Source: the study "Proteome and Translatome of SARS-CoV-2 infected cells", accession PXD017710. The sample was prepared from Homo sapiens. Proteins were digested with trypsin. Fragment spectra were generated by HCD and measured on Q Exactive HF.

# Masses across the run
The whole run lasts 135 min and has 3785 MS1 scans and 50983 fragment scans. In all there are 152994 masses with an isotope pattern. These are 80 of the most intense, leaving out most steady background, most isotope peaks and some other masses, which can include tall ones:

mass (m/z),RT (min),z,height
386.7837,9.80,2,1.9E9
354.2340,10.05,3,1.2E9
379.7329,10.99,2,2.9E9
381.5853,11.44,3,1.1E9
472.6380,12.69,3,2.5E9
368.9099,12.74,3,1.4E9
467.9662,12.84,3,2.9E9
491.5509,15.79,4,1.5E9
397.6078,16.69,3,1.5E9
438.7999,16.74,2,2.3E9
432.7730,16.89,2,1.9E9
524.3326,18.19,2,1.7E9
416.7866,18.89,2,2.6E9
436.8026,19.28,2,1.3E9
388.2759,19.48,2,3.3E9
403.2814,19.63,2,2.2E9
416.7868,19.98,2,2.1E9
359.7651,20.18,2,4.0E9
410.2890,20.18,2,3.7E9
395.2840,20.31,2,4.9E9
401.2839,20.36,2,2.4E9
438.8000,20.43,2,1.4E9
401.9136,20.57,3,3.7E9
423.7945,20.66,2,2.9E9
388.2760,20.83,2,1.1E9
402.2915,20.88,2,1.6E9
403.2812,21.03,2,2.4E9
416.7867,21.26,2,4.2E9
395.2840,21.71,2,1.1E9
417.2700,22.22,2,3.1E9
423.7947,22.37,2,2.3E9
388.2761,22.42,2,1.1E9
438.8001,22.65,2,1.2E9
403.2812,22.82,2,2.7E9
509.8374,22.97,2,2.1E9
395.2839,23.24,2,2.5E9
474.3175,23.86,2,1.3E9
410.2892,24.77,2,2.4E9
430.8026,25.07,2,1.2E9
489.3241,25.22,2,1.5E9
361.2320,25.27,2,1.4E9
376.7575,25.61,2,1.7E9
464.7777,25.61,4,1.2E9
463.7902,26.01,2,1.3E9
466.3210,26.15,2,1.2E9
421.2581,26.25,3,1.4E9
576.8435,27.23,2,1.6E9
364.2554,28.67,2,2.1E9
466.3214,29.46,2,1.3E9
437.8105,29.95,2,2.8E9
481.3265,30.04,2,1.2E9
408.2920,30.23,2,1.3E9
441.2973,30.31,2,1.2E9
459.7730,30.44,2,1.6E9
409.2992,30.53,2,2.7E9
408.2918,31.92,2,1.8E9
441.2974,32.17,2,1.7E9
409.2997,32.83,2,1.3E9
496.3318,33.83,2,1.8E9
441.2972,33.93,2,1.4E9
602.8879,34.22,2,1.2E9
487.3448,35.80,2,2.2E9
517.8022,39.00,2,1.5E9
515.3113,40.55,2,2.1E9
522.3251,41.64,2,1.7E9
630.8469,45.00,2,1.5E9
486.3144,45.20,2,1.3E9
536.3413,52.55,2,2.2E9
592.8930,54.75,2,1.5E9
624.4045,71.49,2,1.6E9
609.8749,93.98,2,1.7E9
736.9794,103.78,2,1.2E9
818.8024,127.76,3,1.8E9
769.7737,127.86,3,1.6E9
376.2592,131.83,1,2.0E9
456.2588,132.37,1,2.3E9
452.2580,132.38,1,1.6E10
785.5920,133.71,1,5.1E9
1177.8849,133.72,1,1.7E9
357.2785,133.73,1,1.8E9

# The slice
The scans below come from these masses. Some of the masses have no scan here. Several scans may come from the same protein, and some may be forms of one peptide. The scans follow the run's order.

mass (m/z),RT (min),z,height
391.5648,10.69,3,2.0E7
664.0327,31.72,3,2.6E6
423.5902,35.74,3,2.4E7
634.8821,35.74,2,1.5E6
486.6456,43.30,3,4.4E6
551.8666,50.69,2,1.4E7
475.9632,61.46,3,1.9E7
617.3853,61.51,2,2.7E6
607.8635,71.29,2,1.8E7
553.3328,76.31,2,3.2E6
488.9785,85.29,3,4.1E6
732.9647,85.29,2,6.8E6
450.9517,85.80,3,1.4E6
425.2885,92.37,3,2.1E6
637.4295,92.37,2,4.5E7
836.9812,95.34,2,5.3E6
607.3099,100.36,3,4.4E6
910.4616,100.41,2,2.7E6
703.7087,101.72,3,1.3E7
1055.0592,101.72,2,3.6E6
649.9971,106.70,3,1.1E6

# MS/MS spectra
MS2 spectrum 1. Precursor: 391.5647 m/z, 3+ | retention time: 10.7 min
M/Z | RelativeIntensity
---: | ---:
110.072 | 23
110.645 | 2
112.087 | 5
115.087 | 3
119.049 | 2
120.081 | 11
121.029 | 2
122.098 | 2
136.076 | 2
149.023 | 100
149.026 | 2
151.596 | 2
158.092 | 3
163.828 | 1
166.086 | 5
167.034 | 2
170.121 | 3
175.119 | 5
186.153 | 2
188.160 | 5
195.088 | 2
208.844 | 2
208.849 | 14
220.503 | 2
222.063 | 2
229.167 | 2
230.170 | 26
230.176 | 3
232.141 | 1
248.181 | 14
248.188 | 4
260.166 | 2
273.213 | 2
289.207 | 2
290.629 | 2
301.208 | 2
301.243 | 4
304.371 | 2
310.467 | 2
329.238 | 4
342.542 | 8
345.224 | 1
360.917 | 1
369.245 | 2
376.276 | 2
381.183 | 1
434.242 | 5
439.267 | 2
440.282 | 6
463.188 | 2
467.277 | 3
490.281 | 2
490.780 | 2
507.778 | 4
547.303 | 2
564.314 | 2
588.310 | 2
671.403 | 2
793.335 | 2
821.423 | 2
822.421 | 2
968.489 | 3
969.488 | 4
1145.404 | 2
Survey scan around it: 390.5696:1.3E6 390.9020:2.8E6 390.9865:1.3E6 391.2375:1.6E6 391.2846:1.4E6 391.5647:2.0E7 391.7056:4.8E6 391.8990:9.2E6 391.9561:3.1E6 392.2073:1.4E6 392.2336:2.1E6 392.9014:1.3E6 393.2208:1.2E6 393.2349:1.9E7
Call: not identified

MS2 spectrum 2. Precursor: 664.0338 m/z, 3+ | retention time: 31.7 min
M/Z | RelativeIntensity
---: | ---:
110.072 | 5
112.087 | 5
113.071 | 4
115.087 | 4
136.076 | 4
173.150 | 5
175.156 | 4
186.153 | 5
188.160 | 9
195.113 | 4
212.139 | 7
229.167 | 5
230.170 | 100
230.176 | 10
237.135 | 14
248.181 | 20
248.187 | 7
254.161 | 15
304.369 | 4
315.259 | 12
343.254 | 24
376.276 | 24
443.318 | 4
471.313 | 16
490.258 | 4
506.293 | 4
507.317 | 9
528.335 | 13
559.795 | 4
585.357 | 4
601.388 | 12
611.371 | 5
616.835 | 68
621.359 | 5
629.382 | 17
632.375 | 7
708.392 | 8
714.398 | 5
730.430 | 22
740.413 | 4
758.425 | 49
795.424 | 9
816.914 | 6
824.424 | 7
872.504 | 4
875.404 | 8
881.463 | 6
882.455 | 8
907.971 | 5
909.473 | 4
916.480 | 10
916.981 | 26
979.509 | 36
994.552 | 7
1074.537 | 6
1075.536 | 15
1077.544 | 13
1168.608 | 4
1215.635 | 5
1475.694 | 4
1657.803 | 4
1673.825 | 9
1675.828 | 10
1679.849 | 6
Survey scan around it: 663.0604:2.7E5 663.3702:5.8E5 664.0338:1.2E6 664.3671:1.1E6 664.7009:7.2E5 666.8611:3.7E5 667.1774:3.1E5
Call: (tmt)-LQGTEPRPSSSNMK(tmt)
Assignment confidence: almost certain
Protein: Kinesin light chain 4 (KLC4, Q9NSK0)
Fragment matches: y1 +K(tmt) (376.28), y2 +M (507.32), y2++ (254.16), y3 +N (621.36), y4 +S (708.39), y5 +S (795.42), y6 +S (882.46), y7 +P (979.51), y7++ (490.26), y9++ +PR (616.84), y13++ (824.42), b1 +(tmt)-L (343.25), b2 +Q (471.31), b3 +G (528.34), b4 +T (629.38), b5 +E (758.43), b7++ +PR (506.29), y8-NH3++ (559.80), y9-NH3 (1215.64), b4-H2O (611.37), b5-H2O (740.41), b7-NH3 (994.55), a1 (315.26), a2 (443.32), a4 (601.39), a5 (730.43), imm R-NH3 (112.09), intact tag (230.17)

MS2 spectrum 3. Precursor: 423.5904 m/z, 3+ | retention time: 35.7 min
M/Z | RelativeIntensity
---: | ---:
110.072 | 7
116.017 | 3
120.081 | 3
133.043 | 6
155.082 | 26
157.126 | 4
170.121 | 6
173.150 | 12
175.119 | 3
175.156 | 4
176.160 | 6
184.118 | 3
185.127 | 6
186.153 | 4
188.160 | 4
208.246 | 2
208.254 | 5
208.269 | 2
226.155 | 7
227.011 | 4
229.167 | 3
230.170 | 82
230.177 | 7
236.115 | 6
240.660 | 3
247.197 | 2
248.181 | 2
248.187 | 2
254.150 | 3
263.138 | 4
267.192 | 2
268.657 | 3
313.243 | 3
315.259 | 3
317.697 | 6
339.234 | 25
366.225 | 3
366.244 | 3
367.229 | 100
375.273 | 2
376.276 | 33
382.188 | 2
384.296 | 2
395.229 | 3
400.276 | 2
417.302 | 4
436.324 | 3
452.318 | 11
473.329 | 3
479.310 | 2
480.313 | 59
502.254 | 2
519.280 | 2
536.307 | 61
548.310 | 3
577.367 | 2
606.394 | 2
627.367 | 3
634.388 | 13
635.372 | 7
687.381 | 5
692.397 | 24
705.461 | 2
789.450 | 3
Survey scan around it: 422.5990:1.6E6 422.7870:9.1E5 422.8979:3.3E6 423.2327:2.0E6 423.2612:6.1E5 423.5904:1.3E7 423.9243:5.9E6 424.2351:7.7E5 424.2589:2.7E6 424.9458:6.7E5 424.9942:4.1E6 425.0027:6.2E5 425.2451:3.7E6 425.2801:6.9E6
Call: (tmt)-HLPGVC(cam)K(tmt)
Assignment confidence: almost certain
Protein: Serine/threonine-protein phosphatase PGAM5, mitochondrial (PGAM5, Q96HS1)
Fragment matches: y1 +K(tmt) (376.28), y2 +C(cam) (536.31), y2++ (268.66), y3 +V (635.37), y4 +G (692.40), y5 +P (789.45), y5++ (395.23), b1 +(tmt)-H (367.23), b1++ (184.12), b2 +L (480.31), b2++ (240.66), b3 +P (577.37), b4 +G (634.39), b4++ (317.70), y2-NH3 (519.28), a1 (339.23), a2 (452.32), a4 (606.39), int PG (155.08), int PGV (254.15), imm H (110.07), imm C(cam) (133.04), intact tag (230.17)

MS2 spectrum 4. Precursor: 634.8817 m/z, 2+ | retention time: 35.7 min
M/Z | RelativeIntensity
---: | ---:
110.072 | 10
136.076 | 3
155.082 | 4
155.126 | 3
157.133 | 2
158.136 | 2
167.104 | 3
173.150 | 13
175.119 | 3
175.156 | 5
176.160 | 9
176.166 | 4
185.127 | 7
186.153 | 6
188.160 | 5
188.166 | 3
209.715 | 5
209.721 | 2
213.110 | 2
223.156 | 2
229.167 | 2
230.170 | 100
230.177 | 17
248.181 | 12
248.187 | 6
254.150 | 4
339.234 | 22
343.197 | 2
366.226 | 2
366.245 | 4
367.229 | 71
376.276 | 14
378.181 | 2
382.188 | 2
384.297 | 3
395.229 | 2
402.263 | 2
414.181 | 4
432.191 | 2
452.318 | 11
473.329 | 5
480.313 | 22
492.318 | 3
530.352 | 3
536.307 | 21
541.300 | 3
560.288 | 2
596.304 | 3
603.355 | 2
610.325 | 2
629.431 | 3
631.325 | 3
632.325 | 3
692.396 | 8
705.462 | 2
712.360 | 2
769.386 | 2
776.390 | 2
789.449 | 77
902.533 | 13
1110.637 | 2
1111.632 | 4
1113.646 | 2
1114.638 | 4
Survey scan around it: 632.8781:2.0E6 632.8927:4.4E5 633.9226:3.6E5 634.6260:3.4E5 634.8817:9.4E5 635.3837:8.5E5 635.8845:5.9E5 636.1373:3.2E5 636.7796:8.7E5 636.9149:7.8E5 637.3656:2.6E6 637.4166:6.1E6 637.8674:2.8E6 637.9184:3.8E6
The same neutral mass as scan 3, in a different charge state and at about the same time. Shared peaks include that scan's b1, b2, y1, y2, y4, y5 and y5++.
Call: (tmt)-HLPGVC(cam)K(tmt)
Assignment confidence: highly likely
Protein: Serine/threonine-protein phosphatase PGAM5, mitochondrial (PGAM5, Q96HS1)
Fragment matches: y1 +K(tmt) (376.28), y2 +C(cam) (536.31), y4 +GV (692.40), y5 +P (789.45), y5++ (395.23), y6 +L (902.53), b1 +(tmt)-H (367.23), b2 +L (480.31), a1 (339.23), a2 (452.32), int PG (155.08), int PGV (254.15), int PGVC(cam) (414.18), imm H (110.07), intact tag (230.17)

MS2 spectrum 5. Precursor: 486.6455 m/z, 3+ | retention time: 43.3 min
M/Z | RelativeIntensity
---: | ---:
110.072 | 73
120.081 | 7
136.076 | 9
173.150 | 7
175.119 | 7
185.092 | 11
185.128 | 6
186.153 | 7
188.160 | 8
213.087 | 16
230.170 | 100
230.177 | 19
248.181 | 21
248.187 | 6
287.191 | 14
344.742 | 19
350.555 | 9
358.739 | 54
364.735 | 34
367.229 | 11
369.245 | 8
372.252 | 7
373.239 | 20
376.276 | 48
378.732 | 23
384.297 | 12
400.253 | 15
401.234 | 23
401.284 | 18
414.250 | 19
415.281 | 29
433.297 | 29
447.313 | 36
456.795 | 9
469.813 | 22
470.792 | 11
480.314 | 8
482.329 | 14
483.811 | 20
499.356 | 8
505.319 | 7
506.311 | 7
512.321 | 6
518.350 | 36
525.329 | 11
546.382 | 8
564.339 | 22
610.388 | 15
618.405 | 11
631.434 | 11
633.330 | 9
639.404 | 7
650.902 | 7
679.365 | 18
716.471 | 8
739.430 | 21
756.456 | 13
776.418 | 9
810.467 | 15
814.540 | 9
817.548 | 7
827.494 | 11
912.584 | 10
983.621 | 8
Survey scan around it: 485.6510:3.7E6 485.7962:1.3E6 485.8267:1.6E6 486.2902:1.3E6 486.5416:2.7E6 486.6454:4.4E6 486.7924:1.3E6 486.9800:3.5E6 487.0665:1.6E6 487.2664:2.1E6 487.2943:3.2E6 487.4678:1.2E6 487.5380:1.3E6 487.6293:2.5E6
Call: (tmt)-RLQEALAAK(tmt)
Assignment confidence: almost certain
Protein: Golgin subfamily A member 3 (GOLGA3, Q08378)
Fragment matches: y1 +K(tmt) (376.28), y2 +A (447.31), y3 +A (518.35), y4 +L (631.43), b2 +(tmt)-RL (499.36), b4 +QE (756.46), b4++ (378.73), b5 +A (827.49), b5++ (414.25), b6++ +L (470.79), b7++ +A (506.31), b2-NH3 (482.33), b3-NH3 (610.39), b4-NH3 (739.43), b5-NH3 (810.47), intact tag (230.17)

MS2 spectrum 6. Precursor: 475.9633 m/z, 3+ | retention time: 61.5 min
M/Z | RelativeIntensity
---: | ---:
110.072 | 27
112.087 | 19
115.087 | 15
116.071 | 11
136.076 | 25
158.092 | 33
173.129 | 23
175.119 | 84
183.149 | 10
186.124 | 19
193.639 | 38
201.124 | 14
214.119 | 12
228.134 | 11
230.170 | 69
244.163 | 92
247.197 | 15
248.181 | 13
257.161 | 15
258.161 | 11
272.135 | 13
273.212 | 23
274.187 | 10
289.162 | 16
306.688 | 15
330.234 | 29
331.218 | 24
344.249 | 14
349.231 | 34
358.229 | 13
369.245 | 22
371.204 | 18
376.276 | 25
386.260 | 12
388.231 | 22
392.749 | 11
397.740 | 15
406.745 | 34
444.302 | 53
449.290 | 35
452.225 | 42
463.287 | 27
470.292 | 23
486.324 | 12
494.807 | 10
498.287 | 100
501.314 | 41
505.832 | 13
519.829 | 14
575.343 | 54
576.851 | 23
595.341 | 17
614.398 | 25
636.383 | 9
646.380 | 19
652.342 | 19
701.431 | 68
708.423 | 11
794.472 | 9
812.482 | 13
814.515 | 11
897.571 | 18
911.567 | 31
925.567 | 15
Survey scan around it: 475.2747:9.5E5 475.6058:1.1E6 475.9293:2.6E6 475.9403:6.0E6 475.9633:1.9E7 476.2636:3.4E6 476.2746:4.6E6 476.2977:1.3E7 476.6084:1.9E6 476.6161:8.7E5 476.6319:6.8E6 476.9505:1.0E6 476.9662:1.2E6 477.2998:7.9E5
Call: (tmt)-REPLSLINVR
Assignment confidence: almost certain
Protein: Serine/threonine-protein phosphatase PGAM5, mitochondrial (PGAM5, Q96HS1)
Fragment matches: y1 +R (175.12), y2 +V (274.19), y3 +N (388.23), y4 +I (501.31), y5 +L (614.40), y6 +S (701.43), y7 +L (814.52), y8 +P (911.57), b1++ +(tmt)-R (193.64), b2++ +E (258.16), b3++ +P (306.69), b5 +LS (812.48), b5++ (406.75), b6 +L (925.57), b6++ (463.29), b7++ +I (519.83), b8++ +N (576.85), y1-NH3 (158.09), y2-NH3 (257.16), y3-NH3 (371.20), b2-NH3 (498.29), b3-NH3 (595.34), b4-NH3 (708.42), b5-H2O (794.47), b5-H2O++ (397.74), a6 (897.57), precursor-NH3+++ (470.29), int LS-CO (173.13), int NV-CO (186.12), int LS (201.12), int NV (214.12), int IN (228.13), imm R-NH3 (112.09), intact tag (230.17)

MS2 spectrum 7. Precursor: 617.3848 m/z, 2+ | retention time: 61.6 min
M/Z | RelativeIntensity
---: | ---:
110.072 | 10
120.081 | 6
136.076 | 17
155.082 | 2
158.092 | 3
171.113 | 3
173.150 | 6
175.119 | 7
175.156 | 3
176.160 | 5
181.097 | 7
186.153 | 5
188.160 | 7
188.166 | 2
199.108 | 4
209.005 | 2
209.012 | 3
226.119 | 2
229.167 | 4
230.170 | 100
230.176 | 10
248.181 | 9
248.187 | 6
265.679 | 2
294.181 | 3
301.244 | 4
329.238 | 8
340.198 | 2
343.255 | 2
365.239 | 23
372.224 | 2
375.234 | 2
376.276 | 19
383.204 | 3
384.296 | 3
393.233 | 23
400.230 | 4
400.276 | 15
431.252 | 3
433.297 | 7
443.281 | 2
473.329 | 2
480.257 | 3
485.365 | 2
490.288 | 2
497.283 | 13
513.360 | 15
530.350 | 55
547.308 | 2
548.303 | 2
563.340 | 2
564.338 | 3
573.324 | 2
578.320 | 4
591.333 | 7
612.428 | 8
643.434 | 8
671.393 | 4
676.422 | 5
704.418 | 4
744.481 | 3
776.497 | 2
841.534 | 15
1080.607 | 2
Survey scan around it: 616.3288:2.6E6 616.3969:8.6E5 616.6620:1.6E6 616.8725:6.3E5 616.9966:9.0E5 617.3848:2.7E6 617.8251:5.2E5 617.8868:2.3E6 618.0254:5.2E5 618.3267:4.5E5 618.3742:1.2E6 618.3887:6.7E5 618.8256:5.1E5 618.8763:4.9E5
Call: (tmt)-YPTLPGK(tmt)
Assignment confidence: almost certain
Protein: Liprin-beta-2 (PPFIBP2, Q8ND30)
Fragment matches: y1 +K(tmt) (376.28), y2 +G (433.30), y3 +P (530.35), y4 +L (643.43), y5 +T (744.48), y6 +P (841.53), b1 +(tmt)-Y (393.23), b2 +P (490.29), b3 +T (591.33), b4 +L (704.42), b3-H2O (573.32), a1 (365.24), a3 (563.34), a4 (676.42), imm Y (136.08), intact tag (230.17)
Likely co-fragmented peptide: (tmt)-VALVYGQM(ox)NEPPGAR [z=3] - y1 (175.12), y4 (400.23), b2 (400.28), y5 (497.28), b3 (513.36), b4 (612.43)

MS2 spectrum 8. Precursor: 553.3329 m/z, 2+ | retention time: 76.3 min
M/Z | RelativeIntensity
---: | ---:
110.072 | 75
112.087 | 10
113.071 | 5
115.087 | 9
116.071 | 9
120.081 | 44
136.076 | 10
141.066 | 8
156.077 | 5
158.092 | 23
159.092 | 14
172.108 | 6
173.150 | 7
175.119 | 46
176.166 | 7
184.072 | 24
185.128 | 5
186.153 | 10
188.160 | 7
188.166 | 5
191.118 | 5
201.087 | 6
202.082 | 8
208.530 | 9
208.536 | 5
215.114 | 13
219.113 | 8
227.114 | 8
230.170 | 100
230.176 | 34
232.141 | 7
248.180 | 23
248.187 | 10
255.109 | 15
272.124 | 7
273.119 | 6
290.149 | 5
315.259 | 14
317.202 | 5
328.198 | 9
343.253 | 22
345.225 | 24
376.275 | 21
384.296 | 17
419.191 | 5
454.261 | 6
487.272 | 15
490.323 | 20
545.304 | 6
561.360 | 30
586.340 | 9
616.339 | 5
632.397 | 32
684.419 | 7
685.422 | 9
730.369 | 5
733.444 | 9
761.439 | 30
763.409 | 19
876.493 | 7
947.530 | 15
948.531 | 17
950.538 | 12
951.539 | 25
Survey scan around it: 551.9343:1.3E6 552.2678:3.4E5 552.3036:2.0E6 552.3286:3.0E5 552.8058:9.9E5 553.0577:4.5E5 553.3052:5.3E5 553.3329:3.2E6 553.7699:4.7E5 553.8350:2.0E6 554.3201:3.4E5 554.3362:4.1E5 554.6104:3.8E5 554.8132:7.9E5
Call: (tmt)-LFAAELGR
Assignment confidence: almost certain
Protein: Menin (MEN1, O00255)
Fragment matches: y1 +R (175.12), y2 +G (232.14), y3 +L (345.23), y5 +AE (545.30), y6 +A (616.34), y7 +F (763.41), b1 +(tmt)-L (343.25), b2 +F (490.32), b3 +A (561.36), b4 +A (632.40), b5 +E (761.44), y1-NH3 (158.09), y2-NH3 (215.11), y3-NH3 (328.20), a1 (315.26), a5 (733.44), int AAE (272.12), int FAA (290.15), int FAAE (419.19), imm R-NH3 (112.09), imm F (120.08), intact tag (230.17)

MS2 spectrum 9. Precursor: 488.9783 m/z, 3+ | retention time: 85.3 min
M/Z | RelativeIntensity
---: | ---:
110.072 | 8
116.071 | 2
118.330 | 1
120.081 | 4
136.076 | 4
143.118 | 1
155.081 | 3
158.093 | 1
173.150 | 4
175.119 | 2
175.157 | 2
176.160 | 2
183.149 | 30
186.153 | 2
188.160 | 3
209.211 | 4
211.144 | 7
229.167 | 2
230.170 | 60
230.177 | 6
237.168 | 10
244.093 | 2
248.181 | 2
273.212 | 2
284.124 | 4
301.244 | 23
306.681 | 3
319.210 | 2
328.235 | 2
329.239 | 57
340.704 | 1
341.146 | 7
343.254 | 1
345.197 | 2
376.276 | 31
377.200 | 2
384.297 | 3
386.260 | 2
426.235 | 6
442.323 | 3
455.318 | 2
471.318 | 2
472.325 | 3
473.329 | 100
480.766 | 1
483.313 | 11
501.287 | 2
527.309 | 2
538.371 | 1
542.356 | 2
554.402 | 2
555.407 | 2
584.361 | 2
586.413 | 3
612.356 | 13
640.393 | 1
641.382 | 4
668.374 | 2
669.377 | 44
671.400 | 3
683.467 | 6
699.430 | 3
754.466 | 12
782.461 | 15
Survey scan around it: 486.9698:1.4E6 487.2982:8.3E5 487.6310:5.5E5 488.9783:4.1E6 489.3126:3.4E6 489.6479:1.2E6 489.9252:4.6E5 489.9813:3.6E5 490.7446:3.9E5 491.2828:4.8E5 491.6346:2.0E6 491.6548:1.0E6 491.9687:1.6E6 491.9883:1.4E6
Call: (tmt)-VPGEGLPLPK(tmt)
Assignment confidence: almost certain
Protein: DnaJ homolog subfamily B member 1 (DNAJB1, P25685)
Fragment matches: y1 +K(tmt) (376.28), y2 +P (473.33), y2++ (237.17), y3 +L (586.41), y4 +P (683.47), b1 +(tmt)-V (329.24), b3 +PG (483.31), b4 +E (612.36), b5 +G (669.38), b6 +L (782.46), a1 (301.24), a3 (455.32), a4 (584.36), a5 (641.38), a6 (754.47), int PG (155.08), int LP-CO (183.15), int LP (211.14), int GEG (244.09), int PGE (284.12), int PGEG (341.15), intact tag (230.17)

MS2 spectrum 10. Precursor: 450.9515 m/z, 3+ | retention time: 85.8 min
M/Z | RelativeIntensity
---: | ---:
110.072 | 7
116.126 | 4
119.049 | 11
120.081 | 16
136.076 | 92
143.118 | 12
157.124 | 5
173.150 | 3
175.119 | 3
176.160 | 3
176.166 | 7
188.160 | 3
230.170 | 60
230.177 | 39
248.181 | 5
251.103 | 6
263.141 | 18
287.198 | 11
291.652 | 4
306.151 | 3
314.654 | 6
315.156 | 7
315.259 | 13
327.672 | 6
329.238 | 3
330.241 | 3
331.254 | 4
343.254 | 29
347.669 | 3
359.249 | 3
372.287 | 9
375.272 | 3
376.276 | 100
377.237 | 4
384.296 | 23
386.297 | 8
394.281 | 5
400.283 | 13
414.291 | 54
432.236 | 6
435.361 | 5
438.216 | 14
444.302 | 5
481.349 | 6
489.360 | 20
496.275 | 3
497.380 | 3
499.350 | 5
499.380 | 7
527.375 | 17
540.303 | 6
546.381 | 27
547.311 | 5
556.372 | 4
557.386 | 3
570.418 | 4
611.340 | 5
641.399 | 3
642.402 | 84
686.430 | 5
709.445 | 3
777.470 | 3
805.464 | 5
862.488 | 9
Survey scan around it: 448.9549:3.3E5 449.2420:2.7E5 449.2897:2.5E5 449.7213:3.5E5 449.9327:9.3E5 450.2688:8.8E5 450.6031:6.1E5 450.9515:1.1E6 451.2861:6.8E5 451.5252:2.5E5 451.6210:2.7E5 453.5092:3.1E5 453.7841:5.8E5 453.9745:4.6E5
Call: (tmt)-LALDYGIK(tmt)
Assignment confidence: about even
Alternative assignments: (tmt)-LAIDYGIK(tmt), about even
Protein: Ras-related protein Rab-8A (RAB8A, P61006) (or a close relative)
Fragment matches (top candidate): y1 +K(tmt) (376.28), y2 +I (489.36), y3 +G (546.38), y4 +Y (709.45), b1 +(tmt)-L (343.25), b2 +A (414.29), b3 +L (527.38), b4 +D (642.40), b5 +Y (805.46), b6 +G (862.49), y1-NH3 (359.25), a1 (315.26), a2 (386.30), a3 (499.38), a5 (777.47), imm Y (136.08), intact tag (230.17)

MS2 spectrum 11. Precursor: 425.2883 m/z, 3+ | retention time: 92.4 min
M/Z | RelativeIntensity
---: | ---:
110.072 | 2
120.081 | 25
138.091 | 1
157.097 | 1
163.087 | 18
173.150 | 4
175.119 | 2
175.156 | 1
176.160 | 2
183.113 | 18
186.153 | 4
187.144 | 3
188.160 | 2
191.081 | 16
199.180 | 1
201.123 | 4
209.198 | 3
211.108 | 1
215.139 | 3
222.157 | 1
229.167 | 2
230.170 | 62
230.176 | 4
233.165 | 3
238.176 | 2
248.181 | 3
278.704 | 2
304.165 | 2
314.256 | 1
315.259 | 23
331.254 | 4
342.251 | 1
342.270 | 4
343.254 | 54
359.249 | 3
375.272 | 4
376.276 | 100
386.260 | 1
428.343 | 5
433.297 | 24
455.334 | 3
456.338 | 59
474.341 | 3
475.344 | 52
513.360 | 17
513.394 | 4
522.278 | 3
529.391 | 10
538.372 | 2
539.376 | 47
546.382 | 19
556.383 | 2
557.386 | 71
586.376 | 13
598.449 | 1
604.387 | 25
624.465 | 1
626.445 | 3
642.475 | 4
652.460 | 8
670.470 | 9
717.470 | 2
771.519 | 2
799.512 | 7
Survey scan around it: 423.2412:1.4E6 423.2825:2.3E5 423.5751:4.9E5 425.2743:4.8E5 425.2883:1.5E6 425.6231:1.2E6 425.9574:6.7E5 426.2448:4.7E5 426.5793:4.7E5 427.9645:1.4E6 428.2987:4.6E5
Call: (tmt)-ILTIEVK(tmt)
Assignment confidence: almost certain
Protein: DnaJ homolog subfamily B member 1 (DNAJB1, P25685)
Fragment matches: y1 +K(tmt) (376.28), y2 +V (475.34), y2++ (238.18), y3 +E (604.39), y4 +I (717.47), b1 +(tmt)-I (343.25), b2 +L (456.34), b3 +T (557.39), b4 +I (670.47), b5 +E (799.51), y1-NH3 (359.25), y3-H2O (586.38), b3-H2O (539.38), b4-H2O (652.46), a1 (315.26), a2 (428.34), a3 (529.39), a4 (642.48), a5 (771.52), int LT-CO (187.14), int LT (215.14), intact tag (230.17)

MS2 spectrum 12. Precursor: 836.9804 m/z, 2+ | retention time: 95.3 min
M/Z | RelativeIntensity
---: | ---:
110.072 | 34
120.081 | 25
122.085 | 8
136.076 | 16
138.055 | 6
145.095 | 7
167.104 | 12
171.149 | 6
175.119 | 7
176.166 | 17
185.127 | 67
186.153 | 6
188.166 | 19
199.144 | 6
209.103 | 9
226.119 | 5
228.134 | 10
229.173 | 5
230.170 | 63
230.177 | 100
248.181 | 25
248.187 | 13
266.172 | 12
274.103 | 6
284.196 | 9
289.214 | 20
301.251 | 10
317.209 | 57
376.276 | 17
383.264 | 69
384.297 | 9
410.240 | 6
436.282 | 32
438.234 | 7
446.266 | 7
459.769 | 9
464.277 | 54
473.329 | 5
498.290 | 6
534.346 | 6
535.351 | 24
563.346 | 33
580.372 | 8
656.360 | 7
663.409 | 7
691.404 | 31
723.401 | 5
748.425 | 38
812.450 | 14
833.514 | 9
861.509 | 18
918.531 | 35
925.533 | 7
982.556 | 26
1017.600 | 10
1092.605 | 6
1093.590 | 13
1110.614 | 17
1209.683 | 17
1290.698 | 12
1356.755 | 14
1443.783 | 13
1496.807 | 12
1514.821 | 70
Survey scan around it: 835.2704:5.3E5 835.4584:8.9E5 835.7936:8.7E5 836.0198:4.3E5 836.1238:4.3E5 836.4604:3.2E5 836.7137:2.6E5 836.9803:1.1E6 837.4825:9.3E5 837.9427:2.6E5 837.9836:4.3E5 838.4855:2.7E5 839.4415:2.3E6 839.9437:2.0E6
Call: no peptide assigned

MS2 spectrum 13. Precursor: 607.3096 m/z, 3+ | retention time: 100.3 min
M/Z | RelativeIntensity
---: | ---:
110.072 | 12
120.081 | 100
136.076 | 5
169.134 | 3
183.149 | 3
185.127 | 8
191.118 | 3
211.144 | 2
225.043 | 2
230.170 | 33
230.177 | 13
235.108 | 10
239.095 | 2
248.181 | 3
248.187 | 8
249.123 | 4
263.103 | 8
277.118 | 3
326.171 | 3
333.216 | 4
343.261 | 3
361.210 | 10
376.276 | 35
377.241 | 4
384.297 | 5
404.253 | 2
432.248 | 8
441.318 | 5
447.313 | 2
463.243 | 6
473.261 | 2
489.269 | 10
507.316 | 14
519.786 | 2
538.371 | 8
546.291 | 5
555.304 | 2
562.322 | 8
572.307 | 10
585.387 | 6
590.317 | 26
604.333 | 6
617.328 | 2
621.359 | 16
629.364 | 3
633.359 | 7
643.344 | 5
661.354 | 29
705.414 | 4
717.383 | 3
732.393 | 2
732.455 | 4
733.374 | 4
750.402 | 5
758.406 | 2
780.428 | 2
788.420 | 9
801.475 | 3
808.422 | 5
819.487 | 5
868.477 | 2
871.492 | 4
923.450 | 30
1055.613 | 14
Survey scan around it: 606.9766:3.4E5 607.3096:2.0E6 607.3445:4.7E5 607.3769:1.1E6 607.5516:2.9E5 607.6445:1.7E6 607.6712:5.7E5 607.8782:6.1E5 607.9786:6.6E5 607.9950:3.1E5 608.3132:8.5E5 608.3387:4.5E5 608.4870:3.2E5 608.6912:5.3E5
Call: (tmt)-MAGTAFDFENMK(tmt)
Assignment confidence: almost certain
Protein: Rab GDP dissociation inhibitor alpha (GDI1, P31150)
Fragment matches: y1 +K(tmt) (376.28), y2 +M (507.32), y3 +N (621.36), y4 +E (750.40), b1 +(tmt)-M (361.21), b2 +A (432.25), b3 +G (489.27), b4 +T (590.32), b5 +A (661.35), b6 +F (808.42), b7 +D (923.45), y3-NH3 (604.33), y4-H2O (732.39), y4-NH3 (733.37), b4-H2O (572.31), b5-H2O (643.34), a1 (333.22), a2 (404.25), a4 (562.32), a5 (633.36), a6 (780.43), int FD-CO (235.11), int FE-CO (249.12), int FD (263.10), int FE (277.12), imm F (120.08), intact tag (230.17)

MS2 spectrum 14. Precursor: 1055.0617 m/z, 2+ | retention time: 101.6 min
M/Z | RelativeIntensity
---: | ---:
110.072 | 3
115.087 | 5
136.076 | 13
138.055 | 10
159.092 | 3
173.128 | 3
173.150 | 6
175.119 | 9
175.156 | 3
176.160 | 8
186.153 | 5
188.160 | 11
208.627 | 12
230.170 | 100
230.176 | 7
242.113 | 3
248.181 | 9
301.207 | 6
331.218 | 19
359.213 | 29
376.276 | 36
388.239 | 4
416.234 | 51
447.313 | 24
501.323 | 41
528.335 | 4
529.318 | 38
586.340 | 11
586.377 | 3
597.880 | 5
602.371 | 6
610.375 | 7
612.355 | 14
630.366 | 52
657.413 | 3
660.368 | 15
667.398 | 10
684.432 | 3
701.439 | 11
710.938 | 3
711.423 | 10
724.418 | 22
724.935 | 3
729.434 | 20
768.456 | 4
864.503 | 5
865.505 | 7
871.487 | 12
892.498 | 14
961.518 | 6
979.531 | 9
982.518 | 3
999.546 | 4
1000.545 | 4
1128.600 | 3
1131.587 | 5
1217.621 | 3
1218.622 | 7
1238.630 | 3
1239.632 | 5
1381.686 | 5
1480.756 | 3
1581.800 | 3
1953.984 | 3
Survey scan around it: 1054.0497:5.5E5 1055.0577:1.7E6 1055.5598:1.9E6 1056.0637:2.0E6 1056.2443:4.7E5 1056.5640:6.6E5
Call: (tmt)-EGITVYSMQFGGYAK(tmt)
Assignment confidence: almost certain
Protein: Heme-binding protein 1 (HEBP1, Q9NRV9)
Fragment matches: y1 +K(tmt) (376.28), y2 +A (447.31), y3 +Y (610.38), y4 +G (667.40), y5 +G (724.42), y6 +F (871.49), y7 +Q (999.55), y9 +SM (1217.62), b1 +(tmt)-E (359.21), b2 +G (416.23), b3 +I (529.32), b4 +T (630.37), b5 +V (729.43), b6 +Y (892.50), b7 +S (979.53), b9 +MQ (1238.63), y7-NH3 (982.52), b4-H2O (612.36), b5-H2O (711.42), b7-H2O (961.52), a1 (331.22), a2 (388.24), a3 (501.32), a4 (602.37), a5 (701.44), a6 (864.50), imm Y (136.08), intact tag (230.17), y7 M+1 (1000.55)

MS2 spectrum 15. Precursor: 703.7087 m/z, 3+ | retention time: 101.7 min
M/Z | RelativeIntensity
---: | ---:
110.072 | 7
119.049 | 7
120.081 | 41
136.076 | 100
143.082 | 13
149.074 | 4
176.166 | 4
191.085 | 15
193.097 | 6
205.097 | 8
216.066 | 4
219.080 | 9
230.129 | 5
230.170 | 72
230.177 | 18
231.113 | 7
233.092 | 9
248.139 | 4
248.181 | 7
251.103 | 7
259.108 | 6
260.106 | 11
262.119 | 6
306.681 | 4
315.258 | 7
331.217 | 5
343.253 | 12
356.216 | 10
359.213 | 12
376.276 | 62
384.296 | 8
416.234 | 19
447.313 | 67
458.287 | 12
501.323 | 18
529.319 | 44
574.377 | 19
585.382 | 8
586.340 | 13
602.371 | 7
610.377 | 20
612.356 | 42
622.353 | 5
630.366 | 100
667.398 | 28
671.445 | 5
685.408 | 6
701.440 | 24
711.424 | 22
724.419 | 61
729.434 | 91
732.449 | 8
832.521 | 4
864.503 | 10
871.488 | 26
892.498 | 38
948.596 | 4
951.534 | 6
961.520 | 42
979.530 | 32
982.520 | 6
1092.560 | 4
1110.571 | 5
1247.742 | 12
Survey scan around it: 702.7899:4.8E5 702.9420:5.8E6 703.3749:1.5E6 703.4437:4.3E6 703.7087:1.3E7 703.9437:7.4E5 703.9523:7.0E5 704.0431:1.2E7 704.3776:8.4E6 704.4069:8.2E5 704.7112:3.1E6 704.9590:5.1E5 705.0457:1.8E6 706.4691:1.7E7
The same neutral mass as scan 14, at another charge and at about the same time. The peaks in common include scan 14's b6, b7, y1, y2, y3, y4, y5 and y6.
Call: (tmt)-EGITVYSMQFGGYAK(tmt)
Assignment confidence: almost certain
Protein: Heme-binding protein 1 (HEBP1, Q9NRV9)
Fragment matches: y1 +K(tmt) (376.28), y2 +A (447.31), y3 +Y (610.38), y4 +G (667.40), y5 +G (724.42), y6 +F (871.49), b1 +(tmt)-E (359.21), b2 +G (416.23), b3 +I (529.32), b4 +T (630.37), b5 +V (729.43), b6 +Y (892.50), b7 +S (979.53), b8 +M (1110.57), y7-NH3 (982.52), b4-H2O (612.36), b5-H2O (711.42), b7-H2O (961.52), b8-H2O (1092.56), a1 (331.22), a3 (501.32), a4 (602.37), a5 (701.44), a6 (864.50), a7 (951.53), int SM-CO (191.09), int FG (205.10), int SM (219.08), int YS-H2O (233.09), int YS (251.10), int MQ (260.11), int FGG (262.12), imm F (120.08), imm Y (136.08), intact tag (230.17)

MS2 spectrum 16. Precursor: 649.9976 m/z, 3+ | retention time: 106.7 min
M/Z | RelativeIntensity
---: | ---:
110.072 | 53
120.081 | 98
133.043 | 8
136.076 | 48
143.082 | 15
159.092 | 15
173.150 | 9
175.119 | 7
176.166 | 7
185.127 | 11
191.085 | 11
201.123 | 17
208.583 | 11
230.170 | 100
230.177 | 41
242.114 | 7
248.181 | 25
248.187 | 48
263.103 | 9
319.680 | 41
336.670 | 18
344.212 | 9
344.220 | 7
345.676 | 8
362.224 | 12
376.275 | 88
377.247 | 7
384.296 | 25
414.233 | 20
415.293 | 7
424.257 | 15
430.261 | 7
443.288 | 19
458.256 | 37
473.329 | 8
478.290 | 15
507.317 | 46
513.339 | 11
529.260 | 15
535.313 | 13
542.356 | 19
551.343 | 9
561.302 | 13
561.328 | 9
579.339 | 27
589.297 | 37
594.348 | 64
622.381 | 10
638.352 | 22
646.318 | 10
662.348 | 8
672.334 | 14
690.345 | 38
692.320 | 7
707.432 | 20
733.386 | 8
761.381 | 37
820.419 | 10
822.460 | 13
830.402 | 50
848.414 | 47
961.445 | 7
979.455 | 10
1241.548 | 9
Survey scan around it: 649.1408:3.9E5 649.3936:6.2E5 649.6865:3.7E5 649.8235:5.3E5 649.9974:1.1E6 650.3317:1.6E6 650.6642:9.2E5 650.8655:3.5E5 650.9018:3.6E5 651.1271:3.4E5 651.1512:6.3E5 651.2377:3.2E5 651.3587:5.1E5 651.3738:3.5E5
Call: (tmt)-NNMTASMFDLSMK(tmt)
Assignment confidence: almost certain
Protein: Rab11 family-interacting protein 1 (RAB11FIP1, Q6WKZ4) (or a close relative)
Fragment matches: y1 +K(tmt) (376.28), y2 +M (507.32), y3 +S (594.35), y4 +L (707.43), y5 +D (822.46), b1 +(tmt)-N (344.21), b2 +N (458.26), b3 +M (589.30), b4 +T (690.35), b5 +A (761.38), b6 +S (848.41), b7 +M (979.46), b9 +FD (1241.55), b4-H2O (672.33), b6-H2O (830.40), b7-H2O (961.45), a2 (430.26), a3 (561.30), a4 (662.35), a5 (733.39), a6 (820.42), int LS (201.12), int FD (263.10), imm F (120.08), intact tag (230.17)

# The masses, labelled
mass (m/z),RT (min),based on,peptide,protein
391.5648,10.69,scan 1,unknown,-
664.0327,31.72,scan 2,(tmt)-LQGTEPRPSSSNMK(tmt),KLC4
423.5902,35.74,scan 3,(tmt)-HLPGVC(cam)K(tmt),PGAM5
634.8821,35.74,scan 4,(tmt)-HLPGVC(cam)K(tmt),PGAM5
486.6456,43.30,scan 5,(tmt)-RLQEALAAK(tmt),GOLGA3
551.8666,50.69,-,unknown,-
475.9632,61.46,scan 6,(tmt)-REPLSLINVR,PGAM5
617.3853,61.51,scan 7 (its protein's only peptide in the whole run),(tmt)-YPTLPGK(tmt),PPFIBP2 (rests on one peptide)
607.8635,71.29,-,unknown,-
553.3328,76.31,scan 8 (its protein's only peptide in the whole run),(tmt)-LFAAELGR,MEN1 (rests on one peptide)
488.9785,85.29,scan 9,(tmt)-VPGEGLPLPK(tmt),DNAJB1
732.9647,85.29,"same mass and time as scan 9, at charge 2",(tmt)-VPGEGLPLPK(tmt),DNAJB1
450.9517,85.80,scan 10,(tmt)-LALDYGIK(tmt) (I or L uncertain),RAB8A (or a close relative)
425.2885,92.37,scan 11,(tmt)-ILTIEVK(tmt),DNAJB1
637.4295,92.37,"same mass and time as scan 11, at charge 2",(tmt)-ILTIEVK(tmt),DNAJB1
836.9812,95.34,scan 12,unknown,-
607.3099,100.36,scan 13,(tmt)-MAGTAFDFENMK(tmt),GDI1
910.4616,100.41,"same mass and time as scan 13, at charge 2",(tmt)-MAGTAFDFENMK(tmt),GDI1
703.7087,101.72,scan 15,(tmt)-EGITVYSMQFGGYAK(tmt),HEBP1
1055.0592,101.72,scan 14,(tmt)-EGITVYSMQFGGYAK(tmt),HEBP1
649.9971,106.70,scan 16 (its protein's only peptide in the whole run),(tmt)-NNMTASMFDLSMK(tmt),RAB11FIP1 (or a close relative) (rests on one peptide)

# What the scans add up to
- Scans 3, 4 and 6: 2 peptides of Serine/threonine-protein phosphatase PGAM5, mitochondrial (PGAM5, Q96HS1). These scans cover residues 65-74 and 163-169 of its 289 residues.
- Scans 9 and 11: 2 peptides of DnaJ homolog subfamily B member 1 (DNAJB1, P25685). These scans cover residues 203-209 and 297-306 of its 340 residues.